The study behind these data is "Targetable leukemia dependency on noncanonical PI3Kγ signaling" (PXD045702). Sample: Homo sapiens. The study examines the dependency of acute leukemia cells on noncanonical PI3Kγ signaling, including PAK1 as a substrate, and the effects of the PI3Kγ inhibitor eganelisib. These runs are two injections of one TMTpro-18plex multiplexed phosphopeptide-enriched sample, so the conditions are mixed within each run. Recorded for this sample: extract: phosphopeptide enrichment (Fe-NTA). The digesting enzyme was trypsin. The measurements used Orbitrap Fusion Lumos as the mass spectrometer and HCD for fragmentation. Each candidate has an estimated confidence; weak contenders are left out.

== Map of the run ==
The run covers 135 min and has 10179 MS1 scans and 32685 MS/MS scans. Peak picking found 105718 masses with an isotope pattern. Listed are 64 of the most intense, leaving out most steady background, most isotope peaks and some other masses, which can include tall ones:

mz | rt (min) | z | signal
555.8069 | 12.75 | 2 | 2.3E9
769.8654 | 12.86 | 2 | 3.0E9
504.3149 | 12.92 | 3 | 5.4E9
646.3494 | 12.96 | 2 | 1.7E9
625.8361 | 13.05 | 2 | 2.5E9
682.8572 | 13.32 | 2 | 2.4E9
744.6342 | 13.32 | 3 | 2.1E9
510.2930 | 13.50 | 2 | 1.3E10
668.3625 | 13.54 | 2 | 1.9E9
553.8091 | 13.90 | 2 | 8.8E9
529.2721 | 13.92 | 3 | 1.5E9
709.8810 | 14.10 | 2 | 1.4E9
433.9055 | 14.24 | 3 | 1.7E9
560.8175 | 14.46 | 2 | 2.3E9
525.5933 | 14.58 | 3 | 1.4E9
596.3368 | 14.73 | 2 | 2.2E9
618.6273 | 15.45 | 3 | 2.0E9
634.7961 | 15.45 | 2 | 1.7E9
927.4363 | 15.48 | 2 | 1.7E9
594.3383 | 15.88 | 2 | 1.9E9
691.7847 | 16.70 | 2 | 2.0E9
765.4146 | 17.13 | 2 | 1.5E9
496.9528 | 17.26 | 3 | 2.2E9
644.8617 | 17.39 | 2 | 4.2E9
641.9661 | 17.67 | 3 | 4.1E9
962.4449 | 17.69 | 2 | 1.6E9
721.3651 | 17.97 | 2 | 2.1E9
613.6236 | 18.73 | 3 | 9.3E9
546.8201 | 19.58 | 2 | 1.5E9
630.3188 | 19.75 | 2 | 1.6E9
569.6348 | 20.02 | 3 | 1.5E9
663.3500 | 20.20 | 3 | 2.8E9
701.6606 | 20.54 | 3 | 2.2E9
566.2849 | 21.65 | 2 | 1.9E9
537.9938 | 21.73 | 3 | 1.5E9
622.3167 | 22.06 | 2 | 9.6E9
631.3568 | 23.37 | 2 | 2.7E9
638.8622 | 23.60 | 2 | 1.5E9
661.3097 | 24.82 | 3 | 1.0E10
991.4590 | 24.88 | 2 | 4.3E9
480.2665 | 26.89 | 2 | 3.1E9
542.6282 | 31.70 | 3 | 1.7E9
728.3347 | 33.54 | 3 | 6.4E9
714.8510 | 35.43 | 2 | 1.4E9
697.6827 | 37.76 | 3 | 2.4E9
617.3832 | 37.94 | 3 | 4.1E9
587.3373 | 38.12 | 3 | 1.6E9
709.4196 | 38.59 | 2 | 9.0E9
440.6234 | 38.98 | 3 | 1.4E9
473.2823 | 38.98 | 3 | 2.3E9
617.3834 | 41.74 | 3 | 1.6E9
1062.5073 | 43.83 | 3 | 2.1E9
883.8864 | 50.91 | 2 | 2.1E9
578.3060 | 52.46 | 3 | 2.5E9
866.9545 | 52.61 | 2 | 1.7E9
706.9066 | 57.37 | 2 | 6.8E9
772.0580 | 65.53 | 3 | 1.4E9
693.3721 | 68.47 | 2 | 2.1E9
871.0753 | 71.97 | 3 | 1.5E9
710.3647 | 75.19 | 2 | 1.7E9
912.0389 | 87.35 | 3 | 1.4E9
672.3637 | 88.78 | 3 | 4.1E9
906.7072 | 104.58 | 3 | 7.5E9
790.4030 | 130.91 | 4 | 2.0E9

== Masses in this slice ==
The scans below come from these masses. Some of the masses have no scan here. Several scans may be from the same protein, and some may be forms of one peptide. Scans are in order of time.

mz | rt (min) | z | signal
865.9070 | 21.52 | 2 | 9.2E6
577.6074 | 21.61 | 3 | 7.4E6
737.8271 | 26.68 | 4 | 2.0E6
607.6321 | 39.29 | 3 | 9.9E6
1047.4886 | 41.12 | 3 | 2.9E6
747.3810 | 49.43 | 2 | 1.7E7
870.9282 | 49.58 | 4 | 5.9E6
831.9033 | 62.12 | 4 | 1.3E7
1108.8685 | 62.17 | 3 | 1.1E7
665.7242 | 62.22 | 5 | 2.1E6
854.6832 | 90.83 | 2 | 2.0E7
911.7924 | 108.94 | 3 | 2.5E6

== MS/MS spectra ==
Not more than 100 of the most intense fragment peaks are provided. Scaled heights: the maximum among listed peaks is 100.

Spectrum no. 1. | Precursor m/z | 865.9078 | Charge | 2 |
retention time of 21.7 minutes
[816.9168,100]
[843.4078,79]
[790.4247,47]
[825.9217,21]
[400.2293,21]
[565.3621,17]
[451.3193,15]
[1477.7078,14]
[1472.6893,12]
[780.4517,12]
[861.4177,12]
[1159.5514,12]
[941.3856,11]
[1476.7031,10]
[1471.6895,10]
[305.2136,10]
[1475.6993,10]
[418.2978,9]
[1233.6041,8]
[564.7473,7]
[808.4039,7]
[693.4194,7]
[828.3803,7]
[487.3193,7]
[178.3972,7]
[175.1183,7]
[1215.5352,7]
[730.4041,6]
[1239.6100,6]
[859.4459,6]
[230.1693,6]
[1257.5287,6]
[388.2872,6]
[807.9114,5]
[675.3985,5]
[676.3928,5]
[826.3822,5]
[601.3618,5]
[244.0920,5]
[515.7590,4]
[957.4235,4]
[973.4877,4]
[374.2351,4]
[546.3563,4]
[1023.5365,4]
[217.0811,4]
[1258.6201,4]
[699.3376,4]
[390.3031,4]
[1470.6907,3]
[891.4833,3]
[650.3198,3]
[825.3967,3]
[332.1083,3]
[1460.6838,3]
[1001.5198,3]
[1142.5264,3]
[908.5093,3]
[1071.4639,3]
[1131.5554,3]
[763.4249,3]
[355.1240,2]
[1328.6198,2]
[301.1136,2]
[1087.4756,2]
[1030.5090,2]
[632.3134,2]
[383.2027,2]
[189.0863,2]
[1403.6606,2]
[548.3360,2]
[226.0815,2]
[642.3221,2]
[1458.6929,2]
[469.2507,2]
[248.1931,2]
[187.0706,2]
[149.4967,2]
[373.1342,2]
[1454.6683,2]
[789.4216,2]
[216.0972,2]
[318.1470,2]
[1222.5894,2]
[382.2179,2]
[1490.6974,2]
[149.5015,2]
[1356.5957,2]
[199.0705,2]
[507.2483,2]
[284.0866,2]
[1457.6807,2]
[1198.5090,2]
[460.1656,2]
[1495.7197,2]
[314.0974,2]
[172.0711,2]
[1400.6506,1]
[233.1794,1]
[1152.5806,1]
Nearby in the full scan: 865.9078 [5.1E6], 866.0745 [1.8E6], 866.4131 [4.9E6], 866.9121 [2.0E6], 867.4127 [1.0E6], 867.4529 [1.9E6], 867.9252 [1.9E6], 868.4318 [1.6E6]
Assigned peaks: 175.1183 y1, 305.2136 intact tag, 355.1240 QED-H2O internal, 373.1342 QED internal, 382.2179 y3-H2O, 383.2027 y3-NH3, 390.3031 a1, 400.2293 y3, 418.2978 b1, 469.2507 y4-H3PO4, 546.3563 b2, 632.3134 y5-H3PO4, 675.3985 b3, 790.4247 b4, 816.9168 prec-H3PO4++, 843.4078 y7-H3PO4, 941.3856 y7, 1001.5198 b6, 1087.4756 y9-H3PO4, 1215.5352 y10-H3PO4, 1233.6041 b8-H3PO4
Interpretation: [+304.2071]-LQEDPNYS[+79.9663]PQR
Conf.: very strong, 99%
Competing matches: nothing close
Protein: Large proline-rich protein BAG6 (BAG6, P46379)

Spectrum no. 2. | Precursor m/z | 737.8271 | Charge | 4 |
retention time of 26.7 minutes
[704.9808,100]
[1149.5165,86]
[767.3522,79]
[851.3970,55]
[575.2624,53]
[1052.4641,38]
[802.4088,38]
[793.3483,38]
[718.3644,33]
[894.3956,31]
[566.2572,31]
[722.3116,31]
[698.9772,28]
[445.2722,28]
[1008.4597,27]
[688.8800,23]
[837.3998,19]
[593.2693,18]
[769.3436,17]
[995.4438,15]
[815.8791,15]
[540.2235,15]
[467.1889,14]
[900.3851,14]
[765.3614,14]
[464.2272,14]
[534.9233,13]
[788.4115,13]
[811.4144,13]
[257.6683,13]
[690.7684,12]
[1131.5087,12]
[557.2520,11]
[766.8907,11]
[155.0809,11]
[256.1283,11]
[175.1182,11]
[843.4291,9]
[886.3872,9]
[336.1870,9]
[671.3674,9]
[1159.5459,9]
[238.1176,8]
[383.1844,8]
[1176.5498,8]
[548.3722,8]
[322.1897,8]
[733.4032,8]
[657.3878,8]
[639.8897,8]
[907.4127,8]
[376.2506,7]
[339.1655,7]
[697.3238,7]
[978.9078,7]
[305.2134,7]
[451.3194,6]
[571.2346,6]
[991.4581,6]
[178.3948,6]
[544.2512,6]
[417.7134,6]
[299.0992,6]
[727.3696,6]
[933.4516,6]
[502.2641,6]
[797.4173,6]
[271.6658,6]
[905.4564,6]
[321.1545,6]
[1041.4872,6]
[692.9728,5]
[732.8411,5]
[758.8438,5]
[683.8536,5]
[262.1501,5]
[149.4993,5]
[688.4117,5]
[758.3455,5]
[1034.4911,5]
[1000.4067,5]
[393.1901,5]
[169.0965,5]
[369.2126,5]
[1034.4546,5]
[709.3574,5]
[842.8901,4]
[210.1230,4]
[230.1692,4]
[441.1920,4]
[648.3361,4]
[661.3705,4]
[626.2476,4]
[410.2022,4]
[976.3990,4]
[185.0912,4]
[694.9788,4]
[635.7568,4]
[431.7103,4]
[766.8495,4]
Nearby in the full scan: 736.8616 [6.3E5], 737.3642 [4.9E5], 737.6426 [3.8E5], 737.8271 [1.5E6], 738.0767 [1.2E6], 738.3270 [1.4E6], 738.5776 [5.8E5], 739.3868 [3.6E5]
Assigned peaks: 155.0809 PG internal, 169.0965 PA internal, 175.1182 y1, 238.1176 PGT-H2O internal, 256.1283 PGT internal, 262.1501 y2, 305.2134 intact tag, 376.2506 b1, 393.1901 y3, 445.2722 b2-H3PO4, 464.2272 y4, 557.2520 PGTTAE internal, 566.2572 y11-H2O++, 575.2624 y11++, 593.2693 y5, 648.3361 b9-H3PO4++, 671.3674 b4-H3PO4, 683.8536 b10-H3PO4++, 697.3238 b9++, 722.3116 y6, 732.8411 b10++, 767.3522 b11-H3PO4++, 769.3436 b4, 793.3483 y7, 815.8791 b12-H3PO4++, 851.3970 b13-H3PO4++, 894.3956 y8, 900.3851 b13++, 995.4438 y9, 1034.4546 y10-H2O, 1041.4872 y20-H3PO4++, 1052.4641 y10, 1131.5087 y11-H2O, 1149.5165 y11
Interpretation: [+304.2071]-AS[+79.9663]PEPQRENAS[+79.9663]PAPGTTAEEAMSR
Conf.: very strong, 99%
Competing matches: nothing close
Protein: Large proline-rich protein BAG6 (BAG6, P46379)

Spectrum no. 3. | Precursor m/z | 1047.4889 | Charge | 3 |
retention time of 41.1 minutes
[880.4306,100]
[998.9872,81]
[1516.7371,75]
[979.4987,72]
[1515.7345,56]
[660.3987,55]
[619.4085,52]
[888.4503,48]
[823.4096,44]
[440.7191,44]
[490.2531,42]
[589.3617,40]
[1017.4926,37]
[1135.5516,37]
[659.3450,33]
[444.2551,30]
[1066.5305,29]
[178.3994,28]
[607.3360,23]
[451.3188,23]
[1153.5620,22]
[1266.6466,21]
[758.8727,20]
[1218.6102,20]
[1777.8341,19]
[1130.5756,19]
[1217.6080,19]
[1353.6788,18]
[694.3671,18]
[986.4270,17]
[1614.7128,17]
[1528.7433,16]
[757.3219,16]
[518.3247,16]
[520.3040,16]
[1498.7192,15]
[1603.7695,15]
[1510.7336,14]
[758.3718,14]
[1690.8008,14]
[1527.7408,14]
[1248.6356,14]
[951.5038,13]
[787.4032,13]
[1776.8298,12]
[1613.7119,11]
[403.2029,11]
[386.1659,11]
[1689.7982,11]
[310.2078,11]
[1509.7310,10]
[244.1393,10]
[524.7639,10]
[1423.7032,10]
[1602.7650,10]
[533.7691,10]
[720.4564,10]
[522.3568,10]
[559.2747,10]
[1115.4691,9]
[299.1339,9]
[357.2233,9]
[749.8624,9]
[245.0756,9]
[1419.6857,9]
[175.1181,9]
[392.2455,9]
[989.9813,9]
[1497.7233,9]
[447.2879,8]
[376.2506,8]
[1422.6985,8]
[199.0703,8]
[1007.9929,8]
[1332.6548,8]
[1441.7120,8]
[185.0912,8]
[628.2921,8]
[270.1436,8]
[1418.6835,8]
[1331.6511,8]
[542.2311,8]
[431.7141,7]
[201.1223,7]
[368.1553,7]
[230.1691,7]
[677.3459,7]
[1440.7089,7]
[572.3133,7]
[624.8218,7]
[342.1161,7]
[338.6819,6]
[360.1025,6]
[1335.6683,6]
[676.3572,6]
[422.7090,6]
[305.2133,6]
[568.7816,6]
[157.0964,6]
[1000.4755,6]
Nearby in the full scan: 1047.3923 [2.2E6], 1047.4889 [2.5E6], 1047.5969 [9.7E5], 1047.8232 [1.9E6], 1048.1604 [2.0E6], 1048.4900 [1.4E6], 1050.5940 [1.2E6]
Assigned peaks: 157.0964 GV internal, 175.1181 y1, 185.0912 SP internal, 201.1223 SL internal, 244.1393 y2-H3PO4, 299.1339 PSN internal, 305.2133 intact tag, 342.1161 y2, 357.2233 y3-H3PO4, 386.1659 SPSN internal, 392.2455 b1, 444.2551 y4-H3PO4, 520.3040 b2, 542.2311 y4, 572.3133 y5-H3PO4, 607.3360 b3, 628.2921 PSNSLE internal, 659.3450 y6-H3PO4, 676.3572 b4-H2O, 677.3459 b4-NH3, 694.3671 b4, 757.3219 y6, 758.3718 y14-H3PO4++, 758.8727 y14-H3PO4++ isotope, 787.4032 y7-H3PO4, 823.4096 b5, 880.4306 b6, 888.4503 y8-H3PO4, 951.5038 a7, 979.4987 b7, 986.4270 y8, 1017.4926 y9-H3PO4, 1066.5305 b8, 1115.4691 y9, 1130.5756 y10-H3PO4, 1135.5516 b9-H2O, 1153.5620 b9, 1217.6080 y11-H3PO4, 1218.6102 y11-H3PO4 isotope, 1248.6356 b10-H2O, 1266.6466 b10, 1331.6511 y12-H3PO4, 1332.6548 y12-H3PO4 isotope, 1335.6683 b11-H2O, 1353.6788 b11, 1418.6835 y13-H3PO4, 1419.6857 y13-H3PO4 isotope, 1422.6985 b12-H2O, 1423.7032 b12-H2O isotope, 1440.7089 b12, 1441.7120 b12 isotope, 1509.7310 b13-H2O, 1510.7336 b13-H2O isotope, 1515.7345 y14-H3PO4, 1516.7371 y14-H3PO4 isotope, 1527.7408 b13, 1528.7433 b13 isotope, 1602.7650 y15-H3PO4, 1603.7695 y15-H3PO4 isotope, 1613.7119 y14, 1614.7128 y14 isotope, 1689.7982 y16-H3PO4, 1690.8008 y16-H3PO4 isotope, 1776.8298 y17-H3PO4, 1777.8341 y17-H3PO4 isotope
Interpretation: [+304.2071]-SQSSEGVSSLSSSPSNSLETQSQSLS[+79.9663]R
Conf.: very strong, 99%
Competing matches: nothing close
Protein: Ubiquitin conjugation factor E4 B (UBE4B, O95155)

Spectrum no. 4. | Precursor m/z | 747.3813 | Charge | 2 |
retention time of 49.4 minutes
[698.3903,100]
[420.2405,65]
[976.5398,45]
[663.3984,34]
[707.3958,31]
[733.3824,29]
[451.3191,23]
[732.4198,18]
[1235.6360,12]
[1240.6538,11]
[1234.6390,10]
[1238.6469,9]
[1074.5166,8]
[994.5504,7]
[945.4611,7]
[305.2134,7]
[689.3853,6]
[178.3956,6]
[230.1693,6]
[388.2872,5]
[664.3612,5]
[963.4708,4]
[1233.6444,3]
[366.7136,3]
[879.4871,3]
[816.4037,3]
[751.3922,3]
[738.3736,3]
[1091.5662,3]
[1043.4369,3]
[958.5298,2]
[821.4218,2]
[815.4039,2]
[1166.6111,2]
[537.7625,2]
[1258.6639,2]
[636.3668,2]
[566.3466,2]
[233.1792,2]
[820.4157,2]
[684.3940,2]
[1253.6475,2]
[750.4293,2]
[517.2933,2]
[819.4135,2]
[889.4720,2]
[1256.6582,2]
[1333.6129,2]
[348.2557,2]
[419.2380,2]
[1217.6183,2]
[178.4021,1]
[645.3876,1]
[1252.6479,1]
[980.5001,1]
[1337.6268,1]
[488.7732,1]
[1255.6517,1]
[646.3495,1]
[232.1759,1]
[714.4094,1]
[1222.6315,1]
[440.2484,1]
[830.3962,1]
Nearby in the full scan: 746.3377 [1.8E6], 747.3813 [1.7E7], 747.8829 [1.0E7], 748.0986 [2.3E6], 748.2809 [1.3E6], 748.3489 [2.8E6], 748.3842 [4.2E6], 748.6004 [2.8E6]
Assigned peaks: 305.2134 intact tag, 366.7136 y4-H3PO4++, 420.2405 b1, 440.2484 y5-H3PO4++, 451.3191 y1, 488.7732 y6-H3PO4++, 517.2933 b2, 537.7625 y6++, 566.3466 y2, 636.3668 a3, 645.3876 y3-H2O, 646.3495 b3-H2O, 663.3984 y3, 664.3612 b3, 698.3903 prec-H3PO4++, 732.4198 y4-H3PO4, 733.3824 b4-H3PO4, 738.3736 prec-H2O++, 830.3962 y4, 879.4871 y5-H3PO4, 945.4611 b6-H3PO4, 976.5398 y6-H3PO4, 1043.4369 b6, 1074.5166 y6
Interpretation: [+304.2071]-DPFS[+79.9663]PDK[+304.2071]
Conf.: very strong, 99%
Competing matches: nothing close
Protein: Breast cancer metastasis-suppressor 1-like protein (BRMS1L, Q5PSV4)

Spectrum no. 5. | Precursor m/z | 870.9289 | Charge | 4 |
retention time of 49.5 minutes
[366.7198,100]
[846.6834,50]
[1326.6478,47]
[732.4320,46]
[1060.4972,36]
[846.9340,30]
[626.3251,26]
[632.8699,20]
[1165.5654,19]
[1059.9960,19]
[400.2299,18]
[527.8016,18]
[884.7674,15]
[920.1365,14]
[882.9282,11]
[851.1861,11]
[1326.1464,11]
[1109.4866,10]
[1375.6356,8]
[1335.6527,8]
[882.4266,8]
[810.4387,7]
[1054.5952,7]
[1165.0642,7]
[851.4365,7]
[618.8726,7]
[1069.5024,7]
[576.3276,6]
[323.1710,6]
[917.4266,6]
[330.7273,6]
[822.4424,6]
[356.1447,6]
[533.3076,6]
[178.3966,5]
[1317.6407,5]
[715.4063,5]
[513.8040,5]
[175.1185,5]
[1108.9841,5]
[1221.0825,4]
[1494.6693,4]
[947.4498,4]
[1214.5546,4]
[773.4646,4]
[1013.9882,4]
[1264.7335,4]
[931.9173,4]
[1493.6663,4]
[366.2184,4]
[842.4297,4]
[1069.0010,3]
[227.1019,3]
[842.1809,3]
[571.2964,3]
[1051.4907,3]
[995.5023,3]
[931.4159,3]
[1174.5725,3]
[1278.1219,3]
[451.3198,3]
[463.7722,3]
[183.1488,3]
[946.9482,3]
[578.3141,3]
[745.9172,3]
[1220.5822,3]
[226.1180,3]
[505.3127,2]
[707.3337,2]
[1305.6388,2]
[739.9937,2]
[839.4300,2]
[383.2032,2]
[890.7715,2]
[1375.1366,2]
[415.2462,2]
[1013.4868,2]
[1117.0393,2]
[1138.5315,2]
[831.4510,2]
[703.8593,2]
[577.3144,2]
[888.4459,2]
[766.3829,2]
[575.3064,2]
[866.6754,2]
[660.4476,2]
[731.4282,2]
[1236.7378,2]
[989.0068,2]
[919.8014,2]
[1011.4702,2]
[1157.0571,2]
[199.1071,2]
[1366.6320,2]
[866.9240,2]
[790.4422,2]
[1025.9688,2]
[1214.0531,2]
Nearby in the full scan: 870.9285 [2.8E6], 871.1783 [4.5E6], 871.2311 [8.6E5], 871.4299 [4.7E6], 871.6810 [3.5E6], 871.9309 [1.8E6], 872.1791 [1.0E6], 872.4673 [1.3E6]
Assigned peaks: 175.1185 y1, 199.1071 PE-CO internal, 226.1180 PQ internal, 227.1019 PE internal, 323.1710 PPQ internal, 356.1447 PEE internal, 366.7198 b4++, 383.2032 y3-NH3, 400.2299 y3, 415.2462 b5++, 463.7722 b6++, 527.8016 b7++, 533.3076 PPQPL internal, 576.3276 b8++, 626.3251 y5, 632.8699 b9++, 703.8593 y13-H3PO4++, 715.4063 b4-NH3, 732.4320 b4, 745.9172 b11++, 766.3829 y7-H3PO4, 810.4387 b12++, 866.6754 prec-NH3++++, 866.9240 prec-NH3++++ isotope, 882.4266 y16-H3PO4++, 882.9282 y16-H3PO4++ isotope, 931.4159 y16++, 931.9173 y16++ isotope, 946.9482 y17-H3PO4++, 947.4498 y17-H3PO4++ isotope, 989.0068 b15++, 1011.4702 y18-H3PO4++, 1054.5952 b7, 1059.9960 y19-H3PO4++, 1060.4972 y19-H3PO4++ isotope, 1108.9841 y19++, 1109.4866 y19++ isotope, 1165.0642 y21-H3PO4++, 1165.5654 y21-H3PO4++ isotope, 1214.0531 y21++, 1214.5546 y21++ isotope, 1236.7378 a9, 1264.7335 b9, 1326.1464 y24-H3PO4++, 1366.6320 y24-NH3++, 1375.1366 y24++
Interpretation: [+304.2071]-RVGDPPQPLPEEPMEVQGAERAS[+79.9663]PEPQR
Conf.: very strong, 99%
Competing matches: nothing close
Protein: Large proline-rich protein BAG6 (BAG6, P46379)

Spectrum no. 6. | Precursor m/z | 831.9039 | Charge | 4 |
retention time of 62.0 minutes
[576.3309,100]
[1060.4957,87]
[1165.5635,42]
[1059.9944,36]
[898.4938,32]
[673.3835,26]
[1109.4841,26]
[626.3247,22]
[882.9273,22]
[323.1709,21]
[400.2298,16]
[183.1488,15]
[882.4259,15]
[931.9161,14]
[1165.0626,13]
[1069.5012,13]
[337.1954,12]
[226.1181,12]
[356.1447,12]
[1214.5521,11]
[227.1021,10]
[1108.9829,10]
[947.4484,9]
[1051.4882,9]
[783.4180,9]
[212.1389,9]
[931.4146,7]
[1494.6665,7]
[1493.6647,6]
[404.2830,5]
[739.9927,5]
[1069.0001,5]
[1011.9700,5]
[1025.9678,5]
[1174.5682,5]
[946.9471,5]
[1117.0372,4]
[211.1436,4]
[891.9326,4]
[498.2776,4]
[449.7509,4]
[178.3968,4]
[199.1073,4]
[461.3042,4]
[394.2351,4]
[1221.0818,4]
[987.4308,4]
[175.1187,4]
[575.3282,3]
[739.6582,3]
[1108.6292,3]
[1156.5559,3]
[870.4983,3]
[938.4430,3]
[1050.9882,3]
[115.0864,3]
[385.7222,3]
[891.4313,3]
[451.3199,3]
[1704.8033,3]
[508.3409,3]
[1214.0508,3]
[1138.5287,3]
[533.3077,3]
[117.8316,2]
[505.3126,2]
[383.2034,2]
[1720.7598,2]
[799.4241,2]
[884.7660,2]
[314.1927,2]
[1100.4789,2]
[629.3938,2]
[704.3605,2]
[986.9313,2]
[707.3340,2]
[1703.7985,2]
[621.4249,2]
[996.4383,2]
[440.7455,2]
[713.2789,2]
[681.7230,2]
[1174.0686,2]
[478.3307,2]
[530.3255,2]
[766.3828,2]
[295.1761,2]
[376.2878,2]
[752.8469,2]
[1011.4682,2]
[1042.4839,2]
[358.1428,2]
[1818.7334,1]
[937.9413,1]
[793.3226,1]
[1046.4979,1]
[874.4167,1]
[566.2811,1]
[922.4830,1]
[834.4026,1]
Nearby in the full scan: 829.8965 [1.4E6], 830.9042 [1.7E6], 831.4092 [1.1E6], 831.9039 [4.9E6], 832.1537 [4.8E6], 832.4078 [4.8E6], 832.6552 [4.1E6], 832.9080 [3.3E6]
Against scan 5, the neutral mass is about 156.10 Da lighter. The peaks in common include that scan's y1, y3, y5, y16++, y19++ and y21++. Shifted by that mass: scan 5's b4 to 576.3309 (b3 here), b7 to 898.4938 (b6 here), b9 to 1108.6292 (b8 here).
Assigned peaks: 175.1187 y1, 323.1709 PPQ internal, 356.1447 PEE internal, 358.1428 EPM internal, 376.2878 a1, 383.2034 y3-NH3, 400.2298 y3, 404.2830 b1, 461.3042 b2, 533.3077 PPQPL internal, 566.2811 PLPEE internal, 576.3309 b3, 626.3247 y5, 673.3835 b4, 713.2789 PEEPME internal, 739.6582 y19+++, 739.9927 y19+++ isotope, 752.8469 y13++, 766.3828 y7-H3PO4, 793.3226 y6, 870.4983 a6, 882.4259 y16-H3PO4++, 882.9273 y16-H3PO4++ isotope, 898.4938 b6, 922.4830 y8-H3PO4, 931.4146 y16++, 931.9161 y16++ isotope, 946.9471 y17-H3PO4++, 947.4484 y17-H3PO4++ isotope, 986.9313 y17-H2O++, 987.4308 y17-NH3++, 1011.4682 y18-H3PO4++, 1059.9944 y19-H3PO4++, 1060.4957 y19-H3PO4++ isotope, 1100.4789 y19-NH3++, 1108.6292 b8, 1108.9829 y19++, 1109.4841 y19++ isotope, 1165.0626 y21-H3PO4++, 1214.0508 y21++
Interpretation: [+304.2071]-VGDPPQPLPEEPMEVQGAERAS[+79.9663]PEPQR
Conf.: very strong, 99%
Competing matches: nothing close
Protein: Large proline-rich protein BAG6 (BAG6, P46379)

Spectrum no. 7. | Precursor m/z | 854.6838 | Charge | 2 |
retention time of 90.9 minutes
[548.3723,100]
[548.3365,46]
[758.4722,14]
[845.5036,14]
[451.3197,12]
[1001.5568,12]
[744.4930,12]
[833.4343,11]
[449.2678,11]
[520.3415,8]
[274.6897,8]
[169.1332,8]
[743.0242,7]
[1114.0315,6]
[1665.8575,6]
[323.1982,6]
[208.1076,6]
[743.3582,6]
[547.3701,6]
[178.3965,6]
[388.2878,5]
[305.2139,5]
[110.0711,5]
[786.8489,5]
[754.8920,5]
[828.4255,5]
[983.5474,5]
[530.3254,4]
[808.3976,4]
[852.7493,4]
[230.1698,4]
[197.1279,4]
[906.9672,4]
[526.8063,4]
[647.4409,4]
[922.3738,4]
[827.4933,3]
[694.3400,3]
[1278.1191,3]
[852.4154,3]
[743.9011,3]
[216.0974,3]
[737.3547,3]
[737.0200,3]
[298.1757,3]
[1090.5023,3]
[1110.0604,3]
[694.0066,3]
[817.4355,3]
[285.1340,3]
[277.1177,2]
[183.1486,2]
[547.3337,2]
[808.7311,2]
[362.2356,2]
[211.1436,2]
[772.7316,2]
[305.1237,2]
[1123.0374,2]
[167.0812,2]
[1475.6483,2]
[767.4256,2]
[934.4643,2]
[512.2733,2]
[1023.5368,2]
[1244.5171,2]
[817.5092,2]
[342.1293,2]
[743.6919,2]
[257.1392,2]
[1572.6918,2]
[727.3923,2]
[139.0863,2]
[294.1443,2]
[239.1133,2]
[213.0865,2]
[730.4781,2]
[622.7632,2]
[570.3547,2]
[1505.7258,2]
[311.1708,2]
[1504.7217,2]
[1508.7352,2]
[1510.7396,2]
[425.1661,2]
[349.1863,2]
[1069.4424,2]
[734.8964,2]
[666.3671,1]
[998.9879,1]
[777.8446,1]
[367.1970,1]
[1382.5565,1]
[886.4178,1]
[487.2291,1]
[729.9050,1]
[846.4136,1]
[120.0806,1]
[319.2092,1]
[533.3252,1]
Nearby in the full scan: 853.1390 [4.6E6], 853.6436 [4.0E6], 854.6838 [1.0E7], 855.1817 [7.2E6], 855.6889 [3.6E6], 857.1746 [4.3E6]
Assigned peaks: -
Interpretation: no confident match

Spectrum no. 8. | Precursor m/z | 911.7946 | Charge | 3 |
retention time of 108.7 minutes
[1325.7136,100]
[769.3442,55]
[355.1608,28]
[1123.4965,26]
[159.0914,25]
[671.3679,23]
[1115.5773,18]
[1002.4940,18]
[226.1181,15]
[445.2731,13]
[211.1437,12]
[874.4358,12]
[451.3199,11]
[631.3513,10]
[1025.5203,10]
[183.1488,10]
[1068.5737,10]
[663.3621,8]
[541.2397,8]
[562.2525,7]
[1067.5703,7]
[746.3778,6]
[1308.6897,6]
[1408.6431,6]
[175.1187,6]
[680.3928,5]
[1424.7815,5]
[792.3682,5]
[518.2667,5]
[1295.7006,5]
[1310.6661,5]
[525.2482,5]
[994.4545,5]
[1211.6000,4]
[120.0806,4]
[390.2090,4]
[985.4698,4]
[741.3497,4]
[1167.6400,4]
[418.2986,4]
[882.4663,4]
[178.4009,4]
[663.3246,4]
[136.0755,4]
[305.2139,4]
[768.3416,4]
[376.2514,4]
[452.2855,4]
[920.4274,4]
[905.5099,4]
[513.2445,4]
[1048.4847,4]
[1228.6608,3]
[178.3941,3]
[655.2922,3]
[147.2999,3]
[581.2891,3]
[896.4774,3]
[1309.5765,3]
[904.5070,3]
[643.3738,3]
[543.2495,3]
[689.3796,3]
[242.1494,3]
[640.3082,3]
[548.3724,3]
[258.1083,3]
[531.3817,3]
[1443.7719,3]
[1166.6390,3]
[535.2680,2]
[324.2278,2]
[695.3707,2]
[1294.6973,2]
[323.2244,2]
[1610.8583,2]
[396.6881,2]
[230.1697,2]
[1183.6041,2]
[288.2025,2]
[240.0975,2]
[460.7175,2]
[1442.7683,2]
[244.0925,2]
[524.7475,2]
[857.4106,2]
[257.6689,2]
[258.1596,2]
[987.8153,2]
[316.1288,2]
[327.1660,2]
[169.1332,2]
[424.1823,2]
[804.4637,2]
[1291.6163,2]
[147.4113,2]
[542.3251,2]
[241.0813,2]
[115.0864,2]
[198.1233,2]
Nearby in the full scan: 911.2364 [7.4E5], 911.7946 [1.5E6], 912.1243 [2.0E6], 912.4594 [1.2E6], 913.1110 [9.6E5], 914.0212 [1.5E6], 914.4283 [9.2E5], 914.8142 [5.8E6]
Assigned peaks: 159.0914 immonium W, 175.1187 y1, 183.1488 PI-CO internal, 198.1233 PQ-CO internal, 211.1437 PI internal, 226.1181 PQ internal, 240.0975 QE-H2O internal, 242.1494 IQ internal, 244.0925 QD internal, 258.1083 QE internal, 305.2139 intact tag, 316.1288 EW internal, 324.2278 PII internal, 355.1608 EPQ internal, 376.2514 b1, 390.2090 y3, 445.2731 b2-H3PO4, 452.2855 PIIQ internal, 518.2667 y4, 541.2397 PQEW internal, 542.3251 b3-H3PO4, 543.2495 b2, 631.3513 y5, 640.3082 PQEWV internal, 663.3621 y11++, 671.3679 b4-H3PO4, 695.3707 PIIQQD internal, 741.3497 a4, 746.3778 y6, 769.3442 b4, 857.4106 y7-NH3, 874.4358 y7, 896.4774 b6-H3PO4, 985.4698 y8-NH3, 994.4545 b6, 1002.4940 y8, 1025.5203 b7-H3PO4, 1115.5773 y9, 1123.4965 b7, 1211.6000 b8-H3PO4, 1228.6608 y10, 1308.6897 y11-NH3, 1309.5765 b8, 1310.6661 b9-H3PO4, 1325.7136 y11, 1408.6431 b9, 1424.7815 y12, 1610.8583 y13
Interpretation: [+304.2071]-AS[+79.9663]PEPQEWVPIIQQDIQSQR
Conf.: very strong, 99%
Competing matches: nothing close
Protein: a variant or close relative of Large proline-rich protein BAG6 (BAG6, P46379)

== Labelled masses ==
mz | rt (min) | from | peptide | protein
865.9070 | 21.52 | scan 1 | [+304.2071]-LQEDPNYS[+79.9663]PQR | BAG6
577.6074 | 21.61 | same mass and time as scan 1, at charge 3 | [+304.2071]-LQEDPNYS[+79.9663]PQR | BAG6
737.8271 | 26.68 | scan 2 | [+304.2071]-AS[+79.9663]PEPQRENAS[+79.9663]PAPGTTAEEAMSR | BAG6
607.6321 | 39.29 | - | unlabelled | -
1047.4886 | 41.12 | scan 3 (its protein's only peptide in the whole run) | [+304.2071]-SQSSEGVSSLSSSPSNSLETQSQSLS[+79.9663]R | UBE4B (rests on one peptide)
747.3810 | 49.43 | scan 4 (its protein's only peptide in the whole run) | [+304.2071]-DPFS[+79.9663]PDK[+304.2071] | BRMS1L (rests on one peptide)
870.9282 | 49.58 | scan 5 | [+304.2071]-RVGDPPQPLPEEPMEVQGAERAS[+79.9663]PEPQR | BAG6
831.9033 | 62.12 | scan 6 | [+304.2071]-VGDPPQPLPEEPMEVQGAERAS[+79.9663]PEPQR | BAG6
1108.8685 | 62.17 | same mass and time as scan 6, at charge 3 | [+304.2071]-VGDPPQPLPEEPMEVQGAERAS[+79.9663]PEPQR | BAG6
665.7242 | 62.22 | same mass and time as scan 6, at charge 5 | [+304.2071]-VGDPPQPLPEEPMEVQGAERAS[+79.9663]PEPQR | BAG6
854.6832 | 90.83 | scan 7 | unlabelled | -
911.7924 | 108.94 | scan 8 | [+304.2071]-AS[+79.9663]PEPQEWVPIIQQDIQSQR | a variant or close relative of BAG6

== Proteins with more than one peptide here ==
- Scans 1, 2, 5, 6 and 8: 5 peptides of Large proline-rich protein BAG6 (BAG6, P46379) or of its close relatives.